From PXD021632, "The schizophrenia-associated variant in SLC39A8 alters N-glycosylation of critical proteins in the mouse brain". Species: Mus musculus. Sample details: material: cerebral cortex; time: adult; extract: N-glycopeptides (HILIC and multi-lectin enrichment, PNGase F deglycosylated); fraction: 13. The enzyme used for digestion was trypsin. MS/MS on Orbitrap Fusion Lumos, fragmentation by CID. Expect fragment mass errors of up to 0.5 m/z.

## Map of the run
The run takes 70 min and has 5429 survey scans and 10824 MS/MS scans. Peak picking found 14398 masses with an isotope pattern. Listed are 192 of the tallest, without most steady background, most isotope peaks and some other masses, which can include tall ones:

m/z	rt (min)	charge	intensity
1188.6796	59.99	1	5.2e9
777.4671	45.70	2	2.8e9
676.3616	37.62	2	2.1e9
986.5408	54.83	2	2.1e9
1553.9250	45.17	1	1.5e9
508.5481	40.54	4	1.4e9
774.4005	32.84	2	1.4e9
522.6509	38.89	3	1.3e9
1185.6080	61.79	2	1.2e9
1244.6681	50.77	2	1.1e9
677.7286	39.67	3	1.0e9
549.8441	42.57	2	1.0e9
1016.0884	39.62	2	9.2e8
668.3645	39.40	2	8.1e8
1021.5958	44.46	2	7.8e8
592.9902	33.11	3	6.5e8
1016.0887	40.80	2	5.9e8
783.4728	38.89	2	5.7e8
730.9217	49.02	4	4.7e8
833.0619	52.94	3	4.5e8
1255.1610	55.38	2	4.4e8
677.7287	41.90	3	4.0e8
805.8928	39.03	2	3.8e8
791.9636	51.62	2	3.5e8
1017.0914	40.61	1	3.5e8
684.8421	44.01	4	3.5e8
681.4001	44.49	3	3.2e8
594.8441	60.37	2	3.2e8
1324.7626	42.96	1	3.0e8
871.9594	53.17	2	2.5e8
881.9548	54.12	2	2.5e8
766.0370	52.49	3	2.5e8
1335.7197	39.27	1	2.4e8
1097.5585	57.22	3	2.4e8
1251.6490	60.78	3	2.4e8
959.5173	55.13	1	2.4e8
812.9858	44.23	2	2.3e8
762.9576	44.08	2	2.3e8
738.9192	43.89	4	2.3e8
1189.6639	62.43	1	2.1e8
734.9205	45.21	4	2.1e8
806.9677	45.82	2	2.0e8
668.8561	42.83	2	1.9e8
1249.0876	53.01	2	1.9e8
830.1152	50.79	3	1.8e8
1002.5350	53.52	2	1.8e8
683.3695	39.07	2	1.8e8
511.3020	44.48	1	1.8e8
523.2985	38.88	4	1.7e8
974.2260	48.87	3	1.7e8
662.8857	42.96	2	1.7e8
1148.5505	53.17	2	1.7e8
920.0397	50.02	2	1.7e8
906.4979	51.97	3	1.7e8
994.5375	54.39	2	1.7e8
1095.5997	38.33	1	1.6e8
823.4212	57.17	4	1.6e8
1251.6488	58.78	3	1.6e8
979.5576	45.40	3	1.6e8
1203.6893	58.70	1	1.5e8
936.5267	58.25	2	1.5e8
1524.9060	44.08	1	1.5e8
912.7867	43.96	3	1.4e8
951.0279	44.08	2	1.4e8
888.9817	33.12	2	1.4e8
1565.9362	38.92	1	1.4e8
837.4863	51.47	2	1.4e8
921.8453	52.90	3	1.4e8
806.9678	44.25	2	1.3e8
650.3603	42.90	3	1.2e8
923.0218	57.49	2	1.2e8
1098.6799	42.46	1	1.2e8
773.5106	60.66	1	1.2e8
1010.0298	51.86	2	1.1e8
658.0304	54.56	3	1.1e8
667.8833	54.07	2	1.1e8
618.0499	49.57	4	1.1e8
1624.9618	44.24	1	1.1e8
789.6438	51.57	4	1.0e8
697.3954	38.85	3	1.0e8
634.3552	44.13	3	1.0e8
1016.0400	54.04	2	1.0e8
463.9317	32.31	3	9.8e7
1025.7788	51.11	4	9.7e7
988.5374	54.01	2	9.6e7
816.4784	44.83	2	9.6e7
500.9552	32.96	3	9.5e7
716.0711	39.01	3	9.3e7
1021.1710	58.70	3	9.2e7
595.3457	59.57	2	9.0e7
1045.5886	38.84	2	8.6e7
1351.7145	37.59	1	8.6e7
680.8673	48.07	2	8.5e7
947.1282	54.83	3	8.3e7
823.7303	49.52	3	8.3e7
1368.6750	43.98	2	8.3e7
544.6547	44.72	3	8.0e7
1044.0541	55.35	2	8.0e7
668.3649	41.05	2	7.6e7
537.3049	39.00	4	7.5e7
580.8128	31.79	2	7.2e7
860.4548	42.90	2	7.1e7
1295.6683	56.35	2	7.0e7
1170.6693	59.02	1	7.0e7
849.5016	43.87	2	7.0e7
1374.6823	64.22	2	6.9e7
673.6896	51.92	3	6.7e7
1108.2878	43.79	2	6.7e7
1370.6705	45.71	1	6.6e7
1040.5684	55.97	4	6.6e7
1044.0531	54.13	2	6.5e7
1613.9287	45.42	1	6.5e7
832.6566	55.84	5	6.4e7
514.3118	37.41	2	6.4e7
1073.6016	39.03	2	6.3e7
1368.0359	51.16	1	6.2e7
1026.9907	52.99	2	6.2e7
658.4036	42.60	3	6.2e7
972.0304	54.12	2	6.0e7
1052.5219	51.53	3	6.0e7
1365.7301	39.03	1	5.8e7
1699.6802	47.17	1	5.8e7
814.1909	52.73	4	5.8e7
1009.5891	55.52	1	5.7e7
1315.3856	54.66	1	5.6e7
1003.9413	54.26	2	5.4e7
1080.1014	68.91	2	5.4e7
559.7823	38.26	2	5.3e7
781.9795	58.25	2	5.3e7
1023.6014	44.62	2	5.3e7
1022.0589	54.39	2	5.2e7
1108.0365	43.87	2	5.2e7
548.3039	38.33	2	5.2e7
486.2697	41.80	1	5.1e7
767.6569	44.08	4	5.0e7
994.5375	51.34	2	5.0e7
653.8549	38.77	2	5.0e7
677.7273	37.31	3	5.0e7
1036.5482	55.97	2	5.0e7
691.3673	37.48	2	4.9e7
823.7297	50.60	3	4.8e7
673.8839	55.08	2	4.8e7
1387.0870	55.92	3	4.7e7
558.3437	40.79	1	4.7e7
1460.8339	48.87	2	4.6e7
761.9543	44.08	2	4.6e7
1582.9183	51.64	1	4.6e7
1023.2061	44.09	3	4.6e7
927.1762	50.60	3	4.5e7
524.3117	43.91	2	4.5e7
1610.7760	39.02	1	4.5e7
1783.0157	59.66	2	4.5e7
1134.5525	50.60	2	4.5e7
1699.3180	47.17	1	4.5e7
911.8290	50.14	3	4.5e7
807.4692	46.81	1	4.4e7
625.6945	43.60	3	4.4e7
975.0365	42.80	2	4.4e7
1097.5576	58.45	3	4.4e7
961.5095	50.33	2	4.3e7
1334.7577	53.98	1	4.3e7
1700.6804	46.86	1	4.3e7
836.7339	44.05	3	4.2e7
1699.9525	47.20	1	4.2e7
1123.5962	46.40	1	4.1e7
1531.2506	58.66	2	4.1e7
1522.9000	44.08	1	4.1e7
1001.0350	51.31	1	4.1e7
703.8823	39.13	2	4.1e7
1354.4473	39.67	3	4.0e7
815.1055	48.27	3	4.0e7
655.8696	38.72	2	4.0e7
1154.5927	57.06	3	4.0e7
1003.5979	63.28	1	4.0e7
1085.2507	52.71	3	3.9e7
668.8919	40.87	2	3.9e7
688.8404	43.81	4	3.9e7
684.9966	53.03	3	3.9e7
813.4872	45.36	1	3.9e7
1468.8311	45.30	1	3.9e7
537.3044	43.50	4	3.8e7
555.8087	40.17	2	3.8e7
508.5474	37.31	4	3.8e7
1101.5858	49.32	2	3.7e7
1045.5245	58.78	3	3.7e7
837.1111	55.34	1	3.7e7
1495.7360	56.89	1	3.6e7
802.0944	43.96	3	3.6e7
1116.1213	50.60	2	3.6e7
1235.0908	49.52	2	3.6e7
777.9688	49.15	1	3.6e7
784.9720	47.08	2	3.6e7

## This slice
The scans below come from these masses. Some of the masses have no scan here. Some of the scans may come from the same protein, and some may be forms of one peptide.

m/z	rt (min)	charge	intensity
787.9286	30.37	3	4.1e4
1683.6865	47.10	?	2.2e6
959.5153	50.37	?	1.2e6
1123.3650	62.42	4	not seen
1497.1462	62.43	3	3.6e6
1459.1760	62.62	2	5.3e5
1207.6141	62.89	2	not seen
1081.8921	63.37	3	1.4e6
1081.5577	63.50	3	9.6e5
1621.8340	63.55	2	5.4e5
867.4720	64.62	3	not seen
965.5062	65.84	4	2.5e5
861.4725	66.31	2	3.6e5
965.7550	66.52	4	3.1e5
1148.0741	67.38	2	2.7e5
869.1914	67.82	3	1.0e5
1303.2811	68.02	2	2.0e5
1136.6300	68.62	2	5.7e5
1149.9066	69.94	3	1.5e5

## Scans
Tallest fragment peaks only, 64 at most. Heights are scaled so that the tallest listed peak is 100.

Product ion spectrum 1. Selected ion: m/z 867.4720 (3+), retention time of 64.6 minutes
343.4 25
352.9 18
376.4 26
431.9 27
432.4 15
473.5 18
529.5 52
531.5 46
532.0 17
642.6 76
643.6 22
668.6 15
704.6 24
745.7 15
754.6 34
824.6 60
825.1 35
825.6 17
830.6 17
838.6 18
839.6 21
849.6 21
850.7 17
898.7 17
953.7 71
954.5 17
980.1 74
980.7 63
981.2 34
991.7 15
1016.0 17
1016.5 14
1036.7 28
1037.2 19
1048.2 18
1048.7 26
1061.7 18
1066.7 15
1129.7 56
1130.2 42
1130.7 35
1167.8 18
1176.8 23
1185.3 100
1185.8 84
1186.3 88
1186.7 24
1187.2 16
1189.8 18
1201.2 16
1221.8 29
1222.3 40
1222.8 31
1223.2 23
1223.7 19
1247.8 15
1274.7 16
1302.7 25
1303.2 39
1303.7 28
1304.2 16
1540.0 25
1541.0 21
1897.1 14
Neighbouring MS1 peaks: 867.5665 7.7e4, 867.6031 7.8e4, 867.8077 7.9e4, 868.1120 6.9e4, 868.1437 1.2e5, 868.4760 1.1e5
Candidates:
  [TMT6plex]-LWLPVN[Deamidated]LTWADLEDK[TMT6plex]DGR, very strong, 98%
Source protein: Ceramide synthase 2 (Cers2, Q924Z4)
Marked peaks: 704.6 -> y4, 352.9 -> y4^2+, 1061.7 -> y7, 531.5 -> y7^2+, 1176.8 -> y8, 1247.8 -> y9, 824.6 -> y12^2+, 980.1 -> y15^2+, 1036.7 -> y16^2+, 1129.7 -> y17^2+, 343.4 -> b1, 529.5 -> b2, 642.6 -> b3, 838.6 -> b5, 953.7 -> b6, 1066.7 -> b7, 1167.8 -> b8, 1540.0 -> b11, 1897.1 -> b14, 1185.3 -> b16^2+, 1048.7 -> b7-H2O, 668.6 -> b9-H2O^2+, 643.6 -> b3 M+1, 954.5 -> b6 M+1, 1541.0 -> b11 M+1

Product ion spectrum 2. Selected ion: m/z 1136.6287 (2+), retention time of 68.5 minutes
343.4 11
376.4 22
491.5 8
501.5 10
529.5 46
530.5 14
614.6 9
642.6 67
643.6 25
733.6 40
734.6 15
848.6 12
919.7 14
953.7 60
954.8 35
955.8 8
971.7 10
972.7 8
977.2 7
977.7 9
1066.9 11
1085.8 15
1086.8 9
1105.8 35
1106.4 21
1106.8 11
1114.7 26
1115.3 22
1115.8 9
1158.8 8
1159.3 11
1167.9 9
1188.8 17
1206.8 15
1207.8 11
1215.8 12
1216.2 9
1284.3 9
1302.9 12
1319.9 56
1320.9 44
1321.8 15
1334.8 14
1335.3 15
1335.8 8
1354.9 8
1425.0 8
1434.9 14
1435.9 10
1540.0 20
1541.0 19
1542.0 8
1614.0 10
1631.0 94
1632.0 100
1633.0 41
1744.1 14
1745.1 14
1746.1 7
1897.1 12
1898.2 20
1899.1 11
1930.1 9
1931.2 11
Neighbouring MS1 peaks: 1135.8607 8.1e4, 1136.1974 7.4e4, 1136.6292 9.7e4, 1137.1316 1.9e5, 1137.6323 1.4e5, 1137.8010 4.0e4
Compared with scan 1, the neutral mass is about 328.15 Da lighter. Recurring here: scan 1's b1, b2, b3, b6, b7, b8, b11 and b14. Moved by the same mass: scan 1's y4 to 376.4 (y1 here), y7 to 733.6 (y4 here), y8 to 848.6 (y5 here), y9 to 919.7 (y6 here).
Candidates:
  [TMT6plex]-LWLPVN[Deamidated]LTWADLEDK[TMT6plex], very strong, 99%
Source protein: Ceramide synthase 2 (Cers2, Q924Z4)
Marked peaks: 376.4 -> y1, 491.5 -> y2, 733.6 -> y4, 848.6 -> y5, 919.7 -> y6, 1105.8 -> y7, 1206.8 -> y8, 1319.9 -> y9, 1434.9 -> y10, 1631.0 -> y12, 1744.1 -> y13, 1930.1 -> y14, 343.4 -> b1, 529.5 -> b2, 642.6 -> b3, 953.7 -> b6, 1066.9 -> b7, 1167.9 -> b8, 1425.0 -> b10, 1540.0 -> b11, 1897.1 -> b14, 1188.8 -> y8-H2O, 1302.9 -> y9-NH3, 1614.0 -> y12-NH3, 501.5 -> a2, 614.6 -> a3, 530.5 -> b2 M+1, 643.6 -> b3 M+1, 734.6 -> y4 M+1, 954.8 -> b6 M+1, 1207.8 -> y8 M+1, 1320.9 -> y9 M+1, 1435.9 -> y10 M+1, 1541.0 -> b11 M+1, 1632.0 -> y12 M+1, 1745.1 -> y13 M+1, 1931.2 -> y14 M+1

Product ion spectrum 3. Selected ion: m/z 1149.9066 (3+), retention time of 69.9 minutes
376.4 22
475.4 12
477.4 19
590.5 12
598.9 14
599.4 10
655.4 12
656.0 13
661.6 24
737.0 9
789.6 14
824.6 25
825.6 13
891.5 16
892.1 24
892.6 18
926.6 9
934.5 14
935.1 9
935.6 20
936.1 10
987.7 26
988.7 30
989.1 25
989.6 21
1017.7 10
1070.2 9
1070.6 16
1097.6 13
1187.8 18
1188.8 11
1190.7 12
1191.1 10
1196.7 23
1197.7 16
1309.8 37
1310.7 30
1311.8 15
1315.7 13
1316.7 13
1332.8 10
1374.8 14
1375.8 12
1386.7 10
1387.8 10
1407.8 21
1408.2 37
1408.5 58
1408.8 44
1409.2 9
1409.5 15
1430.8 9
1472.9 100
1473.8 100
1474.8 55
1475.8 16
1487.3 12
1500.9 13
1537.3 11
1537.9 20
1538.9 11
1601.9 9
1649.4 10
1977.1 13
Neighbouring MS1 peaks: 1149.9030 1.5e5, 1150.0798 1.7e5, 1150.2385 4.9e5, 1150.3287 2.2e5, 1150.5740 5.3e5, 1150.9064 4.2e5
Candidates:
  [TMT6plex]-EPSMMEYVLYPLDLYNDSAYYALTK[TMT6plex], very strong, 99%
Source protein: Cytoplasmic FMR1-interacting protein 2 (Cyfip2, Q5SQX6)
Marked peaks: 376.4 -> y1, 477.4 -> y2, 590.5 -> y3, 661.6 -> y4, 824.6 -> y5, 987.7 -> y6, 1374.8 -> y10, 1537.9 -> y11, 988.7 -> y15^2+, 1070.2 -> y16^2+, 1387.8 -> y21^2+, 934.5 -> b6, 1097.6 -> b7, 1196.7 -> b8, 598.9 -> b8^2+, 1309.8 -> b9, 655.4 -> b9^2+, 1472.9 -> b10, 737.0 -> b10^2+, 825.6 -> y5 M+1, 1197.7 -> b8 M+1, 1310.7 -> b9 M+1, 1375.8 -> y10 M+1, 1473.8 -> b10 M+1, 1538.9 -> y11 M+1

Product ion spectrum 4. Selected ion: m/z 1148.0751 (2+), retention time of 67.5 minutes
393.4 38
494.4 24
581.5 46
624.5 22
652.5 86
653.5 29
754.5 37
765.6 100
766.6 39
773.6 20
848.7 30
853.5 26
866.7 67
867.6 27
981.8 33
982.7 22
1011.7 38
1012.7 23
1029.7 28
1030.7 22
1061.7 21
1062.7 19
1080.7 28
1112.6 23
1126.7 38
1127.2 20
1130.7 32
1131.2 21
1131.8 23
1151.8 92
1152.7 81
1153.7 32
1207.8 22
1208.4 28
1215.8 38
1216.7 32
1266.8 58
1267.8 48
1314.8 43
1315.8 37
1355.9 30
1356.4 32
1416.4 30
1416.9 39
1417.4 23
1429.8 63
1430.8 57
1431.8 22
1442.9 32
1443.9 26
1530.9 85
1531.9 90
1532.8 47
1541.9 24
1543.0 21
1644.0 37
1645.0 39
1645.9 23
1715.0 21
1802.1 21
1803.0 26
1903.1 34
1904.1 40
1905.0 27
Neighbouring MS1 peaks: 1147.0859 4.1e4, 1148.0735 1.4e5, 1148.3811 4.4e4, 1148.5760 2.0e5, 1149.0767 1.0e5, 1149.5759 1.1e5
Candidates:
  [TMT6plex]-YTSALTYDAVQVMTEAFR, very strong, 99%
Source protein: Glutamate receptor 2 (Gria2, P23819)
Marked peaks: 754.5 -> y6, 853.5 -> y7, 981.8 -> y8, 1080.7 -> y9, 1151.8 -> y10, 1266.8 -> y11, 1429.8 -> y12, 1530.9 -> y13, 1644.0 -> y14, 1715.0 -> y15, 1802.1 -> y16, 1903.1 -> y17, 494.4 -> b2, 581.5 -> b3, 652.5 -> b4, 765.6 -> b5, 866.7 -> b6, 1029.7 -> b7, 1215.8 -> b9, 1314.8 -> b10, 1442.9 -> b11, 1541.9 -> b12, 848.7 -> b6-H2O, 1011.7 -> b7-H2O, 1126.7 -> b8-H2O, 624.5 -> a4, 393.4 -> y3 or b1, 653.5 -> b4 M+1, 766.6 -> b5 M+1, 867.6 -> b6 M+1, 982.7 -> y8 M+1, 1012.7 -> b7-H2O M+1, 1030.7 -> b7 M+1, 1152.7 -> y10 M+1, 1216.7 -> b9 M+1, 1267.8 -> y11 M+1, 1315.8 -> b10 M+1, 1430.8 -> y12 M+1, 1443.9 -> b11 M+1, 1531.9 -> y13 M+1, 1543.0 -> b12 M+1, 1645.0 -> y14 M+1, 1803.0 -> y16 M+1, 1904.1 -> y17 M+1

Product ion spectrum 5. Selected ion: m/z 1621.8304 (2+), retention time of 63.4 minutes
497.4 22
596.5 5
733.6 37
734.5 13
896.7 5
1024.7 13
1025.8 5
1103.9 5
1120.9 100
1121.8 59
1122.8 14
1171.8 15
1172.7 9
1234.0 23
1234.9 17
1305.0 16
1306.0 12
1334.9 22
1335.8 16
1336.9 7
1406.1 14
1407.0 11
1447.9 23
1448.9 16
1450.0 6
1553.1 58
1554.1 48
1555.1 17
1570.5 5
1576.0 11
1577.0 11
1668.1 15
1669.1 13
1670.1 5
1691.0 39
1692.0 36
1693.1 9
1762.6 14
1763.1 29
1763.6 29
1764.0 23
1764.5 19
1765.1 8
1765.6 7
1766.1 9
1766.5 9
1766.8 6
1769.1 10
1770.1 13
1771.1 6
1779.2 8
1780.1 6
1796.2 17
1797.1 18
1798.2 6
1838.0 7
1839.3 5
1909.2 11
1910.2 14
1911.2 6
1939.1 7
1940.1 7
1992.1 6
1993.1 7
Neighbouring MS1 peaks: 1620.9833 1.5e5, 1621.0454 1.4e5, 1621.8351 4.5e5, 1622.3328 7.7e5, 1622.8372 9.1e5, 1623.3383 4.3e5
Candidates:
  [TMT6plex]-YPQDYQFYIQN[Deamidated]FTALPLNTVVPPQR, very strong, 98%
Source protein: Translocon-associated protein subunit alpha (Ssr1, Q9CY50)
Marked peaks: 497.4 -> y4, 596.5 -> y5, 1120.9 -> y10, 1234.0 -> y11, 1305.0 -> y12, 1406.1 -> y13, 1553.1 -> y14, 1668.1 -> y15, 1796.2 -> y16, 1909.2 -> y17, 733.6 -> b4, 896.7 -> b5, 1024.7 -> b6, 1171.8 -> b7, 1334.9 -> b8, 1447.9 -> b9, 1576.0 -> b10, 1691.0 -> b11, 1838.0 -> b12, 1939.1 -> b13, 1103.9 -> y10-NH3, 1779.2 -> y16-NH3, 1992.1 -> b14-H2O, 734.5 -> b4 M+1, 1025.8 -> b6 M+1, 1121.8 -> y10 M+1, 1172.7 -> b7 M+1, 1234.9 -> y11 M+1, 1306.0 -> y12 M+1, 1335.8 -> b8 M+1, 1407.0 -> y13 M+1, 1448.9 -> b9 M+1, 1554.1 -> y14 M+1, 1577.0 -> b10 M+1, 1669.1 -> y15 M+1, 1692.0 -> b11 M+1, 1780.1 -> y16-NH3 M+1, 1797.1 -> y16 M+1, 1910.2 -> y17 M+1, 1940.1 -> b13 M+1

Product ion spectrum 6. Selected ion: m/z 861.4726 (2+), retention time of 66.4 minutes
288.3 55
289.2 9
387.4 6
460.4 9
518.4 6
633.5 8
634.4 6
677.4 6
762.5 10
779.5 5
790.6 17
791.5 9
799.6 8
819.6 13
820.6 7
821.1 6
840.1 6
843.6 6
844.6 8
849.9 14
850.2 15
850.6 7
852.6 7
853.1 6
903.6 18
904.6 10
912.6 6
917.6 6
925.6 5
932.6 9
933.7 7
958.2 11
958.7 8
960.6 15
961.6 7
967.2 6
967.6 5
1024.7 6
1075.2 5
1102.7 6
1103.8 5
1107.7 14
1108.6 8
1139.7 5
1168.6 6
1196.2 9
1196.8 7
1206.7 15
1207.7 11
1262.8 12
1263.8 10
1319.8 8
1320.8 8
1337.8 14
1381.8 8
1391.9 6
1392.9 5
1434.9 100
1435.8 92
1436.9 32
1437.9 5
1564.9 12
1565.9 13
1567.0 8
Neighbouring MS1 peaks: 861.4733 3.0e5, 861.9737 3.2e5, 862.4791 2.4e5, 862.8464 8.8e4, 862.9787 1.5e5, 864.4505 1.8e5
Candidates:
  [TMT6plex]-TEC[Carbamidomethyl]GLLGFVLDLR, very strong, 99%
Source protein: Plasma membrane calcium-transporting ATPase 2 (Atp2b2, Q9R0K7)
Marked peaks: 288.3 -> y2, 819.6 -> y7, 932.6 -> y8, 1102.7 -> y10, 1262.8 -> y11, 1391.9 -> y12, 460.4 -> b2, 677.4 -> b4, 790.6 -> b5, 903.6 -> b6, 960.6 -> b7, 1107.7 -> b8, 1206.7 -> b9, 1319.8 -> b10, 1434.9 -> b11, 762.5 -> y6 or a5, 852.6 -> p-H2O^2+, 791.5 -> b5 M+1, 820.6 -> y7 M+1, 904.6 -> b6 M+1, 933.7 -> y8 M+1, 961.6 -> b7 M+1, 1103.8 -> y10 M+1, 1108.6 -> b8 M+1, 1207.7 -> b9 M+1, 1263.8 -> y11 M+1, 1320.8 -> b10 M+1, 1392.9 -> y12 M+1, 1435.8 -> b11 M+1

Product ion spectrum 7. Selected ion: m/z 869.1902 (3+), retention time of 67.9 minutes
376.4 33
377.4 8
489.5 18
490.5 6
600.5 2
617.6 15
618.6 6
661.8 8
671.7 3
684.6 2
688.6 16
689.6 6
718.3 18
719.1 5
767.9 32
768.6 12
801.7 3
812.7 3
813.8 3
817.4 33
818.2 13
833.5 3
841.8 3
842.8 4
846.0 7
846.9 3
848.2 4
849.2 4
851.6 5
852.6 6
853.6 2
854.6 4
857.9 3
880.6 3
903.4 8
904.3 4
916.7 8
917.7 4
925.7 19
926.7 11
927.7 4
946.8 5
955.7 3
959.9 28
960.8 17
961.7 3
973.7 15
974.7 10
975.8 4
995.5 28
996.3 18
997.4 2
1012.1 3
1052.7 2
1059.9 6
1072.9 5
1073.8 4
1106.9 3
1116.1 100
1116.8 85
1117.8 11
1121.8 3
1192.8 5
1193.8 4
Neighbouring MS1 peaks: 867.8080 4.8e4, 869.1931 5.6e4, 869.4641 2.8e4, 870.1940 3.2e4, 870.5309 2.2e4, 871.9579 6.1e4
Candidates:
  [TMT6plex]-AGQVVQIPVAEIVVGDIAQIK[TMT6plex], very strong, 99%
Source protein: Plasma membrane calcium-transporting ATPase 2 (Atp2b2, Q9R0K7)
Marked peaks: 376.4 -> y1, 489.5 -> y2, 617.6 -> y3, 688.6 -> y4, 801.7 -> y5, 916.7 -> y6, 973.7 -> y7, 1072.9 -> y8, 684.6 -> b5, 812.7 -> b6, 925.7 -> b7, 1121.8 -> b9, 1192.8 -> b10, 718.3 -> b12^2+, 767.9 -> b13^2+, 817.4 -> b14^2+, 903.4 -> b16^2+, 959.9 -> b17^2+, 995.5 -> b18^2+, 1116.1 -> b20^2+, 600.5 -> y3-NH3, 955.7 -> y7-H2O, 377.4 -> y1 M+1, 490.5 -> y2 M+1, 618.6 -> y3 M+1, 689.6 -> y4 M+1, 917.7 -> y6 M+1, 926.7 -> b7 M+1, 974.7 -> y7 M+1, 1073.8 -> y8 M+1, 1193.8 -> b10 M+1

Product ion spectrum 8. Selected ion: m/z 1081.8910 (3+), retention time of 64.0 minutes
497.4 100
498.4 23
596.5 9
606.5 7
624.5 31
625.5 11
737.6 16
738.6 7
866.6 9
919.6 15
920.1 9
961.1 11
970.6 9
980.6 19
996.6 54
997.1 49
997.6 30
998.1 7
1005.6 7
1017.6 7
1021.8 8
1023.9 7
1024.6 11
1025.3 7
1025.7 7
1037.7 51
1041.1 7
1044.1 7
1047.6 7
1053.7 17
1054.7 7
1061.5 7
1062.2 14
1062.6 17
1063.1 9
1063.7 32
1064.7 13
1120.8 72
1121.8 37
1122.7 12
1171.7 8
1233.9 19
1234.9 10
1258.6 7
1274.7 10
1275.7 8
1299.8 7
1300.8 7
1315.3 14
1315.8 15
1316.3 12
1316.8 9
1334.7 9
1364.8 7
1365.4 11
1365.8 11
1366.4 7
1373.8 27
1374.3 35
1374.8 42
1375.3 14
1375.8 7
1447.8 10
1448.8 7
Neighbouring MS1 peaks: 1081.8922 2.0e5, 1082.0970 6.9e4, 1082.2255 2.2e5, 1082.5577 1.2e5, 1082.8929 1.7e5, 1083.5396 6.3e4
Candidates:
  [TMT6plex]-YPQDYQFYIQN[Deamidated]FTALPLNTVVPPQR with an M+1 precursor, moderate, 75%
Source protein: Translocon-associated protein subunit alpha (Ssr1, Q9CY50), if the peptide is right
Marked peaks: 497.4 -> y4, 596.5 -> y5, 1120.8 -> y10, 1233.9 -> y11, 1024.6 -> b6, 1171.7 -> b7, 1334.7 -> b8, 1447.8 -> b9, 919.6 -> b12^2+, 1062.2 -> b15^2+, 1274.7 -> b19^2+, 1373.8 -> b21^2+, 961.1 -> b13-H2O^2+, 1315.3 -> b20-H2O^2+, 1364.8 -> b21-H2O^2+, 996.6 -> b14-H2O^2+ or a6, 498.4 -> y4 M+1, 1121.8 -> y10 M+1, 1234.9 -> y11 M+1, 1448.8 -> b9 M+1

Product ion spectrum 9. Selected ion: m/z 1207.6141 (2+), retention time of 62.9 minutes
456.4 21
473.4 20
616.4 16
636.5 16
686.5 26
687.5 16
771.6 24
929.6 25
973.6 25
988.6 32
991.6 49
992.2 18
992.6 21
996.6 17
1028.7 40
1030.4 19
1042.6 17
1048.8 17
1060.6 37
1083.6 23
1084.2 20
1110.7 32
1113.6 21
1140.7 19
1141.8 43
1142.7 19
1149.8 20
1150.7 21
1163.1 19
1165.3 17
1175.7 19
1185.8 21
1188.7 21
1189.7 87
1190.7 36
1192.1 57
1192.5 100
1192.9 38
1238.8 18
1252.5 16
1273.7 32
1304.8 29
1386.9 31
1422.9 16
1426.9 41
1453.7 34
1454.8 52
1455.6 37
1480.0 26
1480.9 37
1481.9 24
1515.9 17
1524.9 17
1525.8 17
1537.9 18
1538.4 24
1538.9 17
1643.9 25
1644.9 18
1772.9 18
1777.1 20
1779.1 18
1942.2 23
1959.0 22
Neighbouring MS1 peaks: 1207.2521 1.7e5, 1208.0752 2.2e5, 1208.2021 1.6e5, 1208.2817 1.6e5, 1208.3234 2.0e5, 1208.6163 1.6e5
Candidates:
  [TMT6plex]-LLWEQELYNNFVYNSPR, very strong, 99%
Source protein: Actin nucleation-promoting factor WASL (Wasl, Q91YD9)
Marked peaks: 473.4 -> y4, 636.5 -> y5, 996.6 -> y8, 1110.7 -> y9, 1273.7 -> y10, 1386.9 -> y11, 1515.9 -> y12, 1643.9 -> y13, 1772.9 -> y14, 1959.0 -> y15, 456.4 -> b2, 771.6 -> b4, 1028.7 -> b6, 1141.8 -> b7, 1304.8 -> b8, 1779.1 -> b12, 1942.2 -> b13, 1142.7 -> b7 M+1, 1644.9 -> y13 M+1

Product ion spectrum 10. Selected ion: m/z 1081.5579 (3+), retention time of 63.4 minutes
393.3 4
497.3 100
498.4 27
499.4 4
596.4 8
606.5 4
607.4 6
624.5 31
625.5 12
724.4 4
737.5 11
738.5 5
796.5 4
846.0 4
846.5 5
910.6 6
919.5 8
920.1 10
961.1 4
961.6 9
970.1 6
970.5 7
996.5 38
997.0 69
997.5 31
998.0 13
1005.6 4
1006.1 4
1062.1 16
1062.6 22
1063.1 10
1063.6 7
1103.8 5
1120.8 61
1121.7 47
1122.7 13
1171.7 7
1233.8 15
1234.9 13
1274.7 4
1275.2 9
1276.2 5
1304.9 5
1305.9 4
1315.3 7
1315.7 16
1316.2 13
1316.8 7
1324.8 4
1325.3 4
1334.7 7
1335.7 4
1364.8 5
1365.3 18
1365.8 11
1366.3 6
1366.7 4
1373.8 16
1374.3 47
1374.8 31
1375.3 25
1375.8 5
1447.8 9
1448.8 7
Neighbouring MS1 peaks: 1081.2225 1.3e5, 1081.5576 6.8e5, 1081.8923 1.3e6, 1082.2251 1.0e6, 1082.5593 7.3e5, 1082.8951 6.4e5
Same neutral mass as scan 5, at another charge and at about the same time. The peaks in common include scan 5's b7, b8, b9, y4, y5, y10, y11 and y12.
Candidates:
  [TMT6plex]-YPQDYQFYIQN[Deamidated]FTALPLNTVVPPQR, weak, 60%
  [TMT6plex]-YPQDYQFYIQ[Deamidated]NFTALPLNTVVPPQR, very weak, 25%
The site of the modification is ambiguous.
Source protein: Translocon-associated protein subunit alpha (Ssr1, Q9CY50)
Marked peaks, taking the likeliest candidate: 497.3 -> y4, 596.4 -> y5, 796.5 -> y7, 1120.8 -> y10, 1233.8 -> y11, 1304.9 -> y12, 393.3 -> b1, 1171.7 -> b7, 1334.7 -> b8, 1447.8 -> b9, 919.5 -> b12^2+, 970.1 -> b13^2+, 1062.1 -> b15^2+, 1274.7 -> b19^2+, 1373.8 -> b21^2+, 1103.8 -> y10-NH3, 961.1 -> b13-H2O^2+, 1315.3 -> b20-H2O^2+, 1364.8 -> b21-H2O^2+, 996.5 -> b14-H2O^2+ or a6, 498.4 -> y4 M+1, 1121.7 -> y10 M+1, 1234.9 -> y11 M+1, 1305.9 -> y12 M+1, 1335.7 -> b8 M+1, 1448.8 -> b9 M+1

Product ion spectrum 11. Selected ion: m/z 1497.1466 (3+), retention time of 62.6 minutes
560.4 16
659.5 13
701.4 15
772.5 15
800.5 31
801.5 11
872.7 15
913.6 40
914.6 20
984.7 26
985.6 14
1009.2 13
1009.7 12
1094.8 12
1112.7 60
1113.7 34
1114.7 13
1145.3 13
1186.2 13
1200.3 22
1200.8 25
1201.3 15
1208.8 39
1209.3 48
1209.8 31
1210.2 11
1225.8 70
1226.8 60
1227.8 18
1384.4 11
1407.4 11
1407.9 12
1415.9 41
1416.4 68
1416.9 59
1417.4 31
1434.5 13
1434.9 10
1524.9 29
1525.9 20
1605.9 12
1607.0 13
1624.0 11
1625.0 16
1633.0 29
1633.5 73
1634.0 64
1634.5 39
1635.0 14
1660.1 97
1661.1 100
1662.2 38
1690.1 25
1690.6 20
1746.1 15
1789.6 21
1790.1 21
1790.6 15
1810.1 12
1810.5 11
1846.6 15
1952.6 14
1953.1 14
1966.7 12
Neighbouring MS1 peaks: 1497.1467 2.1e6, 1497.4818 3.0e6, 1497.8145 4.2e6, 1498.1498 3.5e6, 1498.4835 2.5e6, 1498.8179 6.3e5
Candidates:
  [TMT6plex]-NNEGGVIAQLPSDVTSFN[Deamidated]QTGLK[TMT6plex]PGEEYIVNVVALK[TMT6plex], moderate, 70%
  [TMT6plex]-NNEGGVIAQLPSDVTSFNQ[Deamidated]TGLK[TMT6plex]PGEEYIVNVVALK[TMT6plex], very weak, 10%
The site of the modification is ambiguous.
Source protein: Tenascin-R (Tnr, Q8BYI9), if the peptide is right
Marked peaks, taking the likeliest candidate: 560.4 -> y3, 659.5 -> y4, 872.7 -> y6, 1660.1 -> y13, 1009.2 -> y14^2+, 1208.8 -> y18^2+, 1633.0 -> y26^2+, 1952.6 -> y33^2+, 701.4 -> b5, 800.5 -> b6, 913.6 -> b7, 984.7 -> b8, 1112.7 -> b9, 1225.8 -> b10, 1524.9 -> b13, 1624.0 -> b14, 1415.9 -> b23^2+, 1605.9 -> b14-H2O, 1607.0 -> b14-NH3, 772.5 -> a6, 801.5 -> b6 M+1, 914.6 -> b7 M+1, 985.6 -> b8 M+1, 1113.7 -> b9 M+1, 1226.8 -> b10 M+1, 1525.9 -> b13 M+1, 1661.1 -> y13 M+1

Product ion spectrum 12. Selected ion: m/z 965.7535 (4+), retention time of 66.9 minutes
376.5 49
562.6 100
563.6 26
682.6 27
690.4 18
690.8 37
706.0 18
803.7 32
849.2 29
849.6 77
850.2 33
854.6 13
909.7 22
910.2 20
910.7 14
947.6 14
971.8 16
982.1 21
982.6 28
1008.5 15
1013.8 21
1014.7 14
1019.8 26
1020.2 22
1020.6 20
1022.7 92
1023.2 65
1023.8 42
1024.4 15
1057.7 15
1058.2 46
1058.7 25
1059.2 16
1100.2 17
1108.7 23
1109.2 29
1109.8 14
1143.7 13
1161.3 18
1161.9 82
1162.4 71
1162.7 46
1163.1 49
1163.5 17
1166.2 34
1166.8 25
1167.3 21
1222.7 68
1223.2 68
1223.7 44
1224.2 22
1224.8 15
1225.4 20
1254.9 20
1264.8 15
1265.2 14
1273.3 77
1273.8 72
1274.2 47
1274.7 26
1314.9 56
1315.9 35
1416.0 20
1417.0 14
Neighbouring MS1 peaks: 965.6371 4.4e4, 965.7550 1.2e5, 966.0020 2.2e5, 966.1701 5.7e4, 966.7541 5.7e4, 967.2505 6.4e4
Candidates:
  [TMT6plex]-IC[Carbamidomethyl]TLVHTAM[Oxidation]DSPMDLIATN[Deamidated]ITPTEALLQWK[TMT6plex] with an M+1 precursor, strong, 85%
Source protein: Tenascin-R (Tnr, Q8BYI9)
Marked peaks: 376.5 -> y1, 562.6 -> y2, 690.8 -> y3, 803.7 -> y4, 1314.9 -> y9, 1416.0 -> y10, 909.7 -> b14^2+, 1022.7 -> b16^2+, 1058.2 -> b17^2+, 1108.7 -> b18^2+, 1166.2 -> b19^2+, 1222.7 -> b20^2+, 1273.3 -> b21^2+, 1254.9 -> b9-H2O, 1315.9 -> y9 M+1, 1417.0 -> y10 M+1

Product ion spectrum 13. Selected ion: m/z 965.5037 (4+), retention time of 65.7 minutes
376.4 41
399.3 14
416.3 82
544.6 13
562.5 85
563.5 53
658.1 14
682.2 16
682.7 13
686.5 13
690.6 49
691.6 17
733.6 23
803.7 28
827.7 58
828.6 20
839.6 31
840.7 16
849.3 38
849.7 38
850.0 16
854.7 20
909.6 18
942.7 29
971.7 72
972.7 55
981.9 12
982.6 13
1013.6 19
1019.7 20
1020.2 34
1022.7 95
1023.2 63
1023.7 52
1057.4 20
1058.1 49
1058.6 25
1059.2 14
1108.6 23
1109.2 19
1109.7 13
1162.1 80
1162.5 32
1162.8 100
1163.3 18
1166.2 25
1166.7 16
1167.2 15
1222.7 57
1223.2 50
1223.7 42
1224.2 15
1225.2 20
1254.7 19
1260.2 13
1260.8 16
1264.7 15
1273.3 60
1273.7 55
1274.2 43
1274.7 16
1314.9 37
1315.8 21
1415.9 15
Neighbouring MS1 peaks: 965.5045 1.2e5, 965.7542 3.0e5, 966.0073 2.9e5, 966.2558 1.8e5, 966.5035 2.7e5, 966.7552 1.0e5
Candidates:
  [TMT6plex]-IC[Carbamidomethyl]TLVHTAMDSPM[Oxidation]DLIATN[Deamidated]ITPTEALLQWK[TMT6plex], weak, 60%
  [TMT6plex]-IC[Carbamidomethyl]TLVHTAM[Oxidation]DSPMDLIATN[Deamidated]ITPTEALLQWK[TMT6plex], very weak, 15%
The site of the modification is ambiguous.
Source protein: Tenascin-R (Tnr, Q8BYI9), if the peptide is right
Marked peaks, taking the likeliest candidate: 376.4 -> y1, 562.5 -> y2, 690.6 -> y3, 803.7 -> y4, 1314.9 -> y9, 658.1 -> y9^2+, 1415.9 -> y10, 686.5 -> b10^2+, 909.6 -> b14^2+, 1022.7 -> b16^2+, 1058.1 -> b17^2+, 1108.6 -> b18^2+, 1166.2 -> b19^2+, 1222.7 -> b20^2+, 1273.3 -> b21^2+, 544.6 -> y2-H2O, 691.6 -> y3 M+1, 1315.8 -> y9 M+1

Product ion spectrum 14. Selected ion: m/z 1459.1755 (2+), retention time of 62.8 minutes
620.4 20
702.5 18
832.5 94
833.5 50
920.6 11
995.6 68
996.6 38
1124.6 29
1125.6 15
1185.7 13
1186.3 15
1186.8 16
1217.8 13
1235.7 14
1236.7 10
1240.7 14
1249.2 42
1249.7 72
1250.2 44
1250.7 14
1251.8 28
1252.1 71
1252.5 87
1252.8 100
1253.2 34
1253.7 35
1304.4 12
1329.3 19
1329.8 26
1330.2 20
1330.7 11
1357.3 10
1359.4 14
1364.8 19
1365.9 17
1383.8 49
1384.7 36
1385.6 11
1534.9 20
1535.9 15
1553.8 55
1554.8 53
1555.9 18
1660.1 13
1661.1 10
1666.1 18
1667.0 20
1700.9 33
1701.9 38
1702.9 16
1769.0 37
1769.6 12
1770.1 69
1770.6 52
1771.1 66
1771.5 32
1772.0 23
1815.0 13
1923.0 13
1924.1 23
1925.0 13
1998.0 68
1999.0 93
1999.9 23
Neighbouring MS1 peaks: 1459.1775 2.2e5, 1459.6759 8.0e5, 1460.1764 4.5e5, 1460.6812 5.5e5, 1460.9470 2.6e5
Candidates:
  FLC[Carbamidomethyl]PAIMSPSLFGLMQEYPDEQTSR, very strong, 99%
Source protein: Ras/Rap GTPase-activating protein SynGAP (Syngap1, F6SEU4)
Marked peaks: 620.4 -> y5, 832.5 -> y7, 995.6 -> y8, 1124.6 -> y9, 1252.8 -> y10, 1383.8 -> y11, 1553.8 -> y13, 1700.9 -> y14, 1998.0 -> y17, 1249.2 -> y22^2+, 1329.3 -> y23^2+, 702.5 -> b6, 920.6 -> b8, 1217.8 -> b11, 1364.8 -> b12, 1534.9 -> b14, 1666.1 -> b15, 1923.0 -> b17, 1235.7 -> y10-NH3, 996.6 -> y8 M+1, 1125.6 -> y9 M+1, 1236.7 -> y10-NH3 M+1, 1365.9 -> b12 M+1, 1384.7 -> y11 M+1, 1535.9 -> b14 M+1, 1554.8 -> y13 M+1, 1667.0 -> b15 M+1, 1701.9 -> y14 M+1, 1999.0 -> y17 M+1

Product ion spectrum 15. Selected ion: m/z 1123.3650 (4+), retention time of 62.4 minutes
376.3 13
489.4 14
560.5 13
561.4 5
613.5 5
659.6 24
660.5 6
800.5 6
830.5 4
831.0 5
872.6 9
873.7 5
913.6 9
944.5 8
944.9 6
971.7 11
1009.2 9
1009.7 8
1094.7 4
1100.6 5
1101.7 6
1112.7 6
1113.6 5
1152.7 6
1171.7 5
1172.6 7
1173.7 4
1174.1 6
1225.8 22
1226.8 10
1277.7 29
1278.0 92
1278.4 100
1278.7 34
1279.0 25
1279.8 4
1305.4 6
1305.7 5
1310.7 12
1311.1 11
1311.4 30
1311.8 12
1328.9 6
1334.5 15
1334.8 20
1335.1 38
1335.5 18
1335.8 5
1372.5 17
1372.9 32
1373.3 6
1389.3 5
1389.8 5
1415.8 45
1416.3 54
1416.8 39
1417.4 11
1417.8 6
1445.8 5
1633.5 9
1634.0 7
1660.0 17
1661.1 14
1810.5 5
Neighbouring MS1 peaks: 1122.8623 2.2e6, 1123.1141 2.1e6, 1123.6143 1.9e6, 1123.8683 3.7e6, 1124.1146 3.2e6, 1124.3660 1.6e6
Candidates:
  [TMT6plex]-NNEGGVIAQLPSDVTSFN[Deamidated]QTGLK[TMT6plex]PGEEYIVNVVALK[TMT6plex] with an M+1 precursor, moderate, 75%
  [TMT6plex]-NNEGGVIAQ[Deamidated]LPSDVTSFNQTGLK[TMT6plex]PGEEYIVNVVALK[TMT6plex] with an M+1 precursor, very weak, 10%
Source protein: Tenascin-R (Tnr, Q8BYI9), if the peptide is right
Marked peaks, taking the likeliest candidate: 376.3 -> y1, 489.4 -> y2, 560.5 -> y3, 659.6 -> y4, 872.6 -> y6, 971.7 -> y7, 1660.0 -> y13, 830.5 -> y13^2+, 1009.2 -> y14^2+, 800.5 -> b6, 913.6 -> b7, 1112.7 -> b9, 1225.8 -> b10, 1101.7 -> b19^2+, 1415.8 -> b23^2+, 1094.7 -> b9-H2O, 1305.7 -> b11-NH3, 1171.7 -> b21-H2O^2+, 561.4 -> y3 M+1, 660.5 -> y4 M+1, 873.7 -> y6 M+1, 1113.6 -> b9 M+1, 1226.8 -> b10 M+1, 1661.1 -> y13 M+1

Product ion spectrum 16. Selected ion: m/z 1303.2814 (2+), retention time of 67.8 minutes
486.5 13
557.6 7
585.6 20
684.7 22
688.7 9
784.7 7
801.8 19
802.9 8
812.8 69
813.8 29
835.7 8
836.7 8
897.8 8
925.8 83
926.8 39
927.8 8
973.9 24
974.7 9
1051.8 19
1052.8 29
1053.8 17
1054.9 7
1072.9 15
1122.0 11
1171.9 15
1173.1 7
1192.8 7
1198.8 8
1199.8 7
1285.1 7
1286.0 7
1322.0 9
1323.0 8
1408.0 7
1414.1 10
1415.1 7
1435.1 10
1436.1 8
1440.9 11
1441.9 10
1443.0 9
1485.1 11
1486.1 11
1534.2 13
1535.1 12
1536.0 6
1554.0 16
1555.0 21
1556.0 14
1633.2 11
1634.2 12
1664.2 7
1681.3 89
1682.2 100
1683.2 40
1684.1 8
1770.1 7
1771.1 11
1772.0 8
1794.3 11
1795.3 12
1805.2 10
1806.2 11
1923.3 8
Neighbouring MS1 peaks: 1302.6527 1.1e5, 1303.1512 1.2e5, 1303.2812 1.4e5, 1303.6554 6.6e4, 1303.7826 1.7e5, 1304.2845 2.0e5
Same neutral mass as scan 7, at another charge and at about the same time. Shared peaks include scan 7's b5, b6, b7, b9, y4, y5, y7 and y8.
Candidates:
  [TMT6plex]-AGQVVQIPVAEIVVGDIAQIK[TMT6plex], very strong, 99%
Source protein: Plasma membrane calcium-transporting ATPase 2 (Atp2b2, Q9R0K7)
Marked peaks: 688.7 -> y4, 801.8 -> y5, 973.9 -> y7, 1072.9 -> y8, 1171.9 -> y9, 1285.1 -> y10, 1414.1 -> y11, 1485.1 -> y12, 1681.3 -> y14, 1794.3 -> y15, 486.5 -> b3, 585.6 -> b4, 684.7 -> b5, 812.8 -> b6, 925.8 -> b7, 1122.0 -> b9, 1322.0 -> b11, 1435.1 -> b12, 1534.2 -> b13, 1633.2 -> b14, 1805.2 -> b16, 1664.2 -> y14-NH3, 557.6 -> a4, 897.8 -> y15^2+ or a7, 802.9 -> y5 M+1, 813.8 -> b6 M+1, 926.8 -> b7 M+1, 974.7 -> y7 M+1, 1173.1 -> y9 M+1, 1323.0 -> b11 M+1, 1415.1 -> y11 M+1, 1436.1 -> b12 M+1, 1486.1 -> y12 M+1, 1535.1 -> b13 M+1, 1634.2 -> b14 M+1, 1682.2 -> y14 M+1, 1795.3 -> y15 M+1, 1806.2 -> b16 M+1

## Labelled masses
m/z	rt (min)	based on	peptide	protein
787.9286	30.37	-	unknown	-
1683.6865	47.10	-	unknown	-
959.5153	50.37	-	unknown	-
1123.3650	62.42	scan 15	[TMT6plex]-NNEGGVIAQLPSDVTSFN[Deamidated]QTGLK[TMT6plex]PGEEYIVNVVALK[TMT6plex] with an M+1 precursor (uncertain)	Tnr, if the peptide is right
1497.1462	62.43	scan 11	[TMT6plex]-NNEGGVIAQLPSDVTSFN[Deamidated]QTGLK[TMT6plex]PGEEYIVNVVALK[TMT6plex] (uncertain)	Tnr, if the peptide is right
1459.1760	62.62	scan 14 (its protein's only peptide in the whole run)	FLC[Carbamidomethyl]PAIMSPSLFGLMQEYPDEQTSR	Syngap1 (rests on one peptide)
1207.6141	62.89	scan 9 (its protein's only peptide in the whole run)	[TMT6plex]-LLWEQELYNNFVYNSPR	Wasl (rests on one peptide)
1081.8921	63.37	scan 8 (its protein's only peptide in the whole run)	[TMT6plex]-YPQDYQFYIQN[Deamidated]FTALPLNTVVPPQR with an M+1 precursor (uncertain)	Ssr1, if the peptide is right (rests on one peptide)
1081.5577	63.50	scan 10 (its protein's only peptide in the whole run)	[TMT6plex]-YPQDYQFYIQN[Deamidated]FTALPLNTVVPPQR (site uncertain)	Ssr1 (rests on one peptide)
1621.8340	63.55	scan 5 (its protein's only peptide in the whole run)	[TMT6plex]-YPQDYQFYIQN[Deamidated]FTALPLNTVVPPQR	Ssr1 (rests on one peptide)
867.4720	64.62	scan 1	[TMT6plex]-LWLPVN[Deamidated]LTWADLEDK[TMT6plex]DGR	Cers2
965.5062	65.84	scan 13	[TMT6plex]-IC[Carbamidomethyl]TLVHTAMDSPM[Oxidation]DLIATN[Deamidated]ITPTEALLQWK[TMT6plex] (uncertain)	Tnr, if the peptide is right
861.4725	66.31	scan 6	[TMT6plex]-TEC[Carbamidomethyl]GLLGFVLDLR	Atp2b2
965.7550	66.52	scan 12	[TMT6plex]-IC[Carbamidomethyl]TLVHTAM[Oxidation]DSPMDLIATN[Deamidated]ITPTEALLQWK[TMT6plex] with an M+1 precursor	Tnr
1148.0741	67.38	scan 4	[TMT6plex]-YTSALTYDAVQVMTEAFR	Gria2
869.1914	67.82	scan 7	[TMT6plex]-AGQVVQIPVAEIVVGDIAQIK[TMT6plex]	Atp2b2
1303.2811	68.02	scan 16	[TMT6plex]-AGQVVQIPVAEIVVGDIAQIK[TMT6plex]	Atp2b2
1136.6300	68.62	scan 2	[TMT6plex]-LWLPVN[Deamidated]LTWADLEDK[TMT6plex]	Cers2
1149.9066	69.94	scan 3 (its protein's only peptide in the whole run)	[TMT6plex]-EPSMMEYVLYPLDLYNDSAYYALTK[TMT6plex]	Cyfip2 (rests on one peptide)

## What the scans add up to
- Scans 1 and 2: 2 peptides of Ceramide synthase 2 (Cers2, Q924Z4). These scans cover residues 14-31 of its 380 residues.
- Scans 6, 7 and 16: 2 peptides of Plasma membrane calcium-transporting ATPase 2 (Atp2b2, Q9R0K7). These scans cover residues 197-217 and 524-536 of its 1198 residues.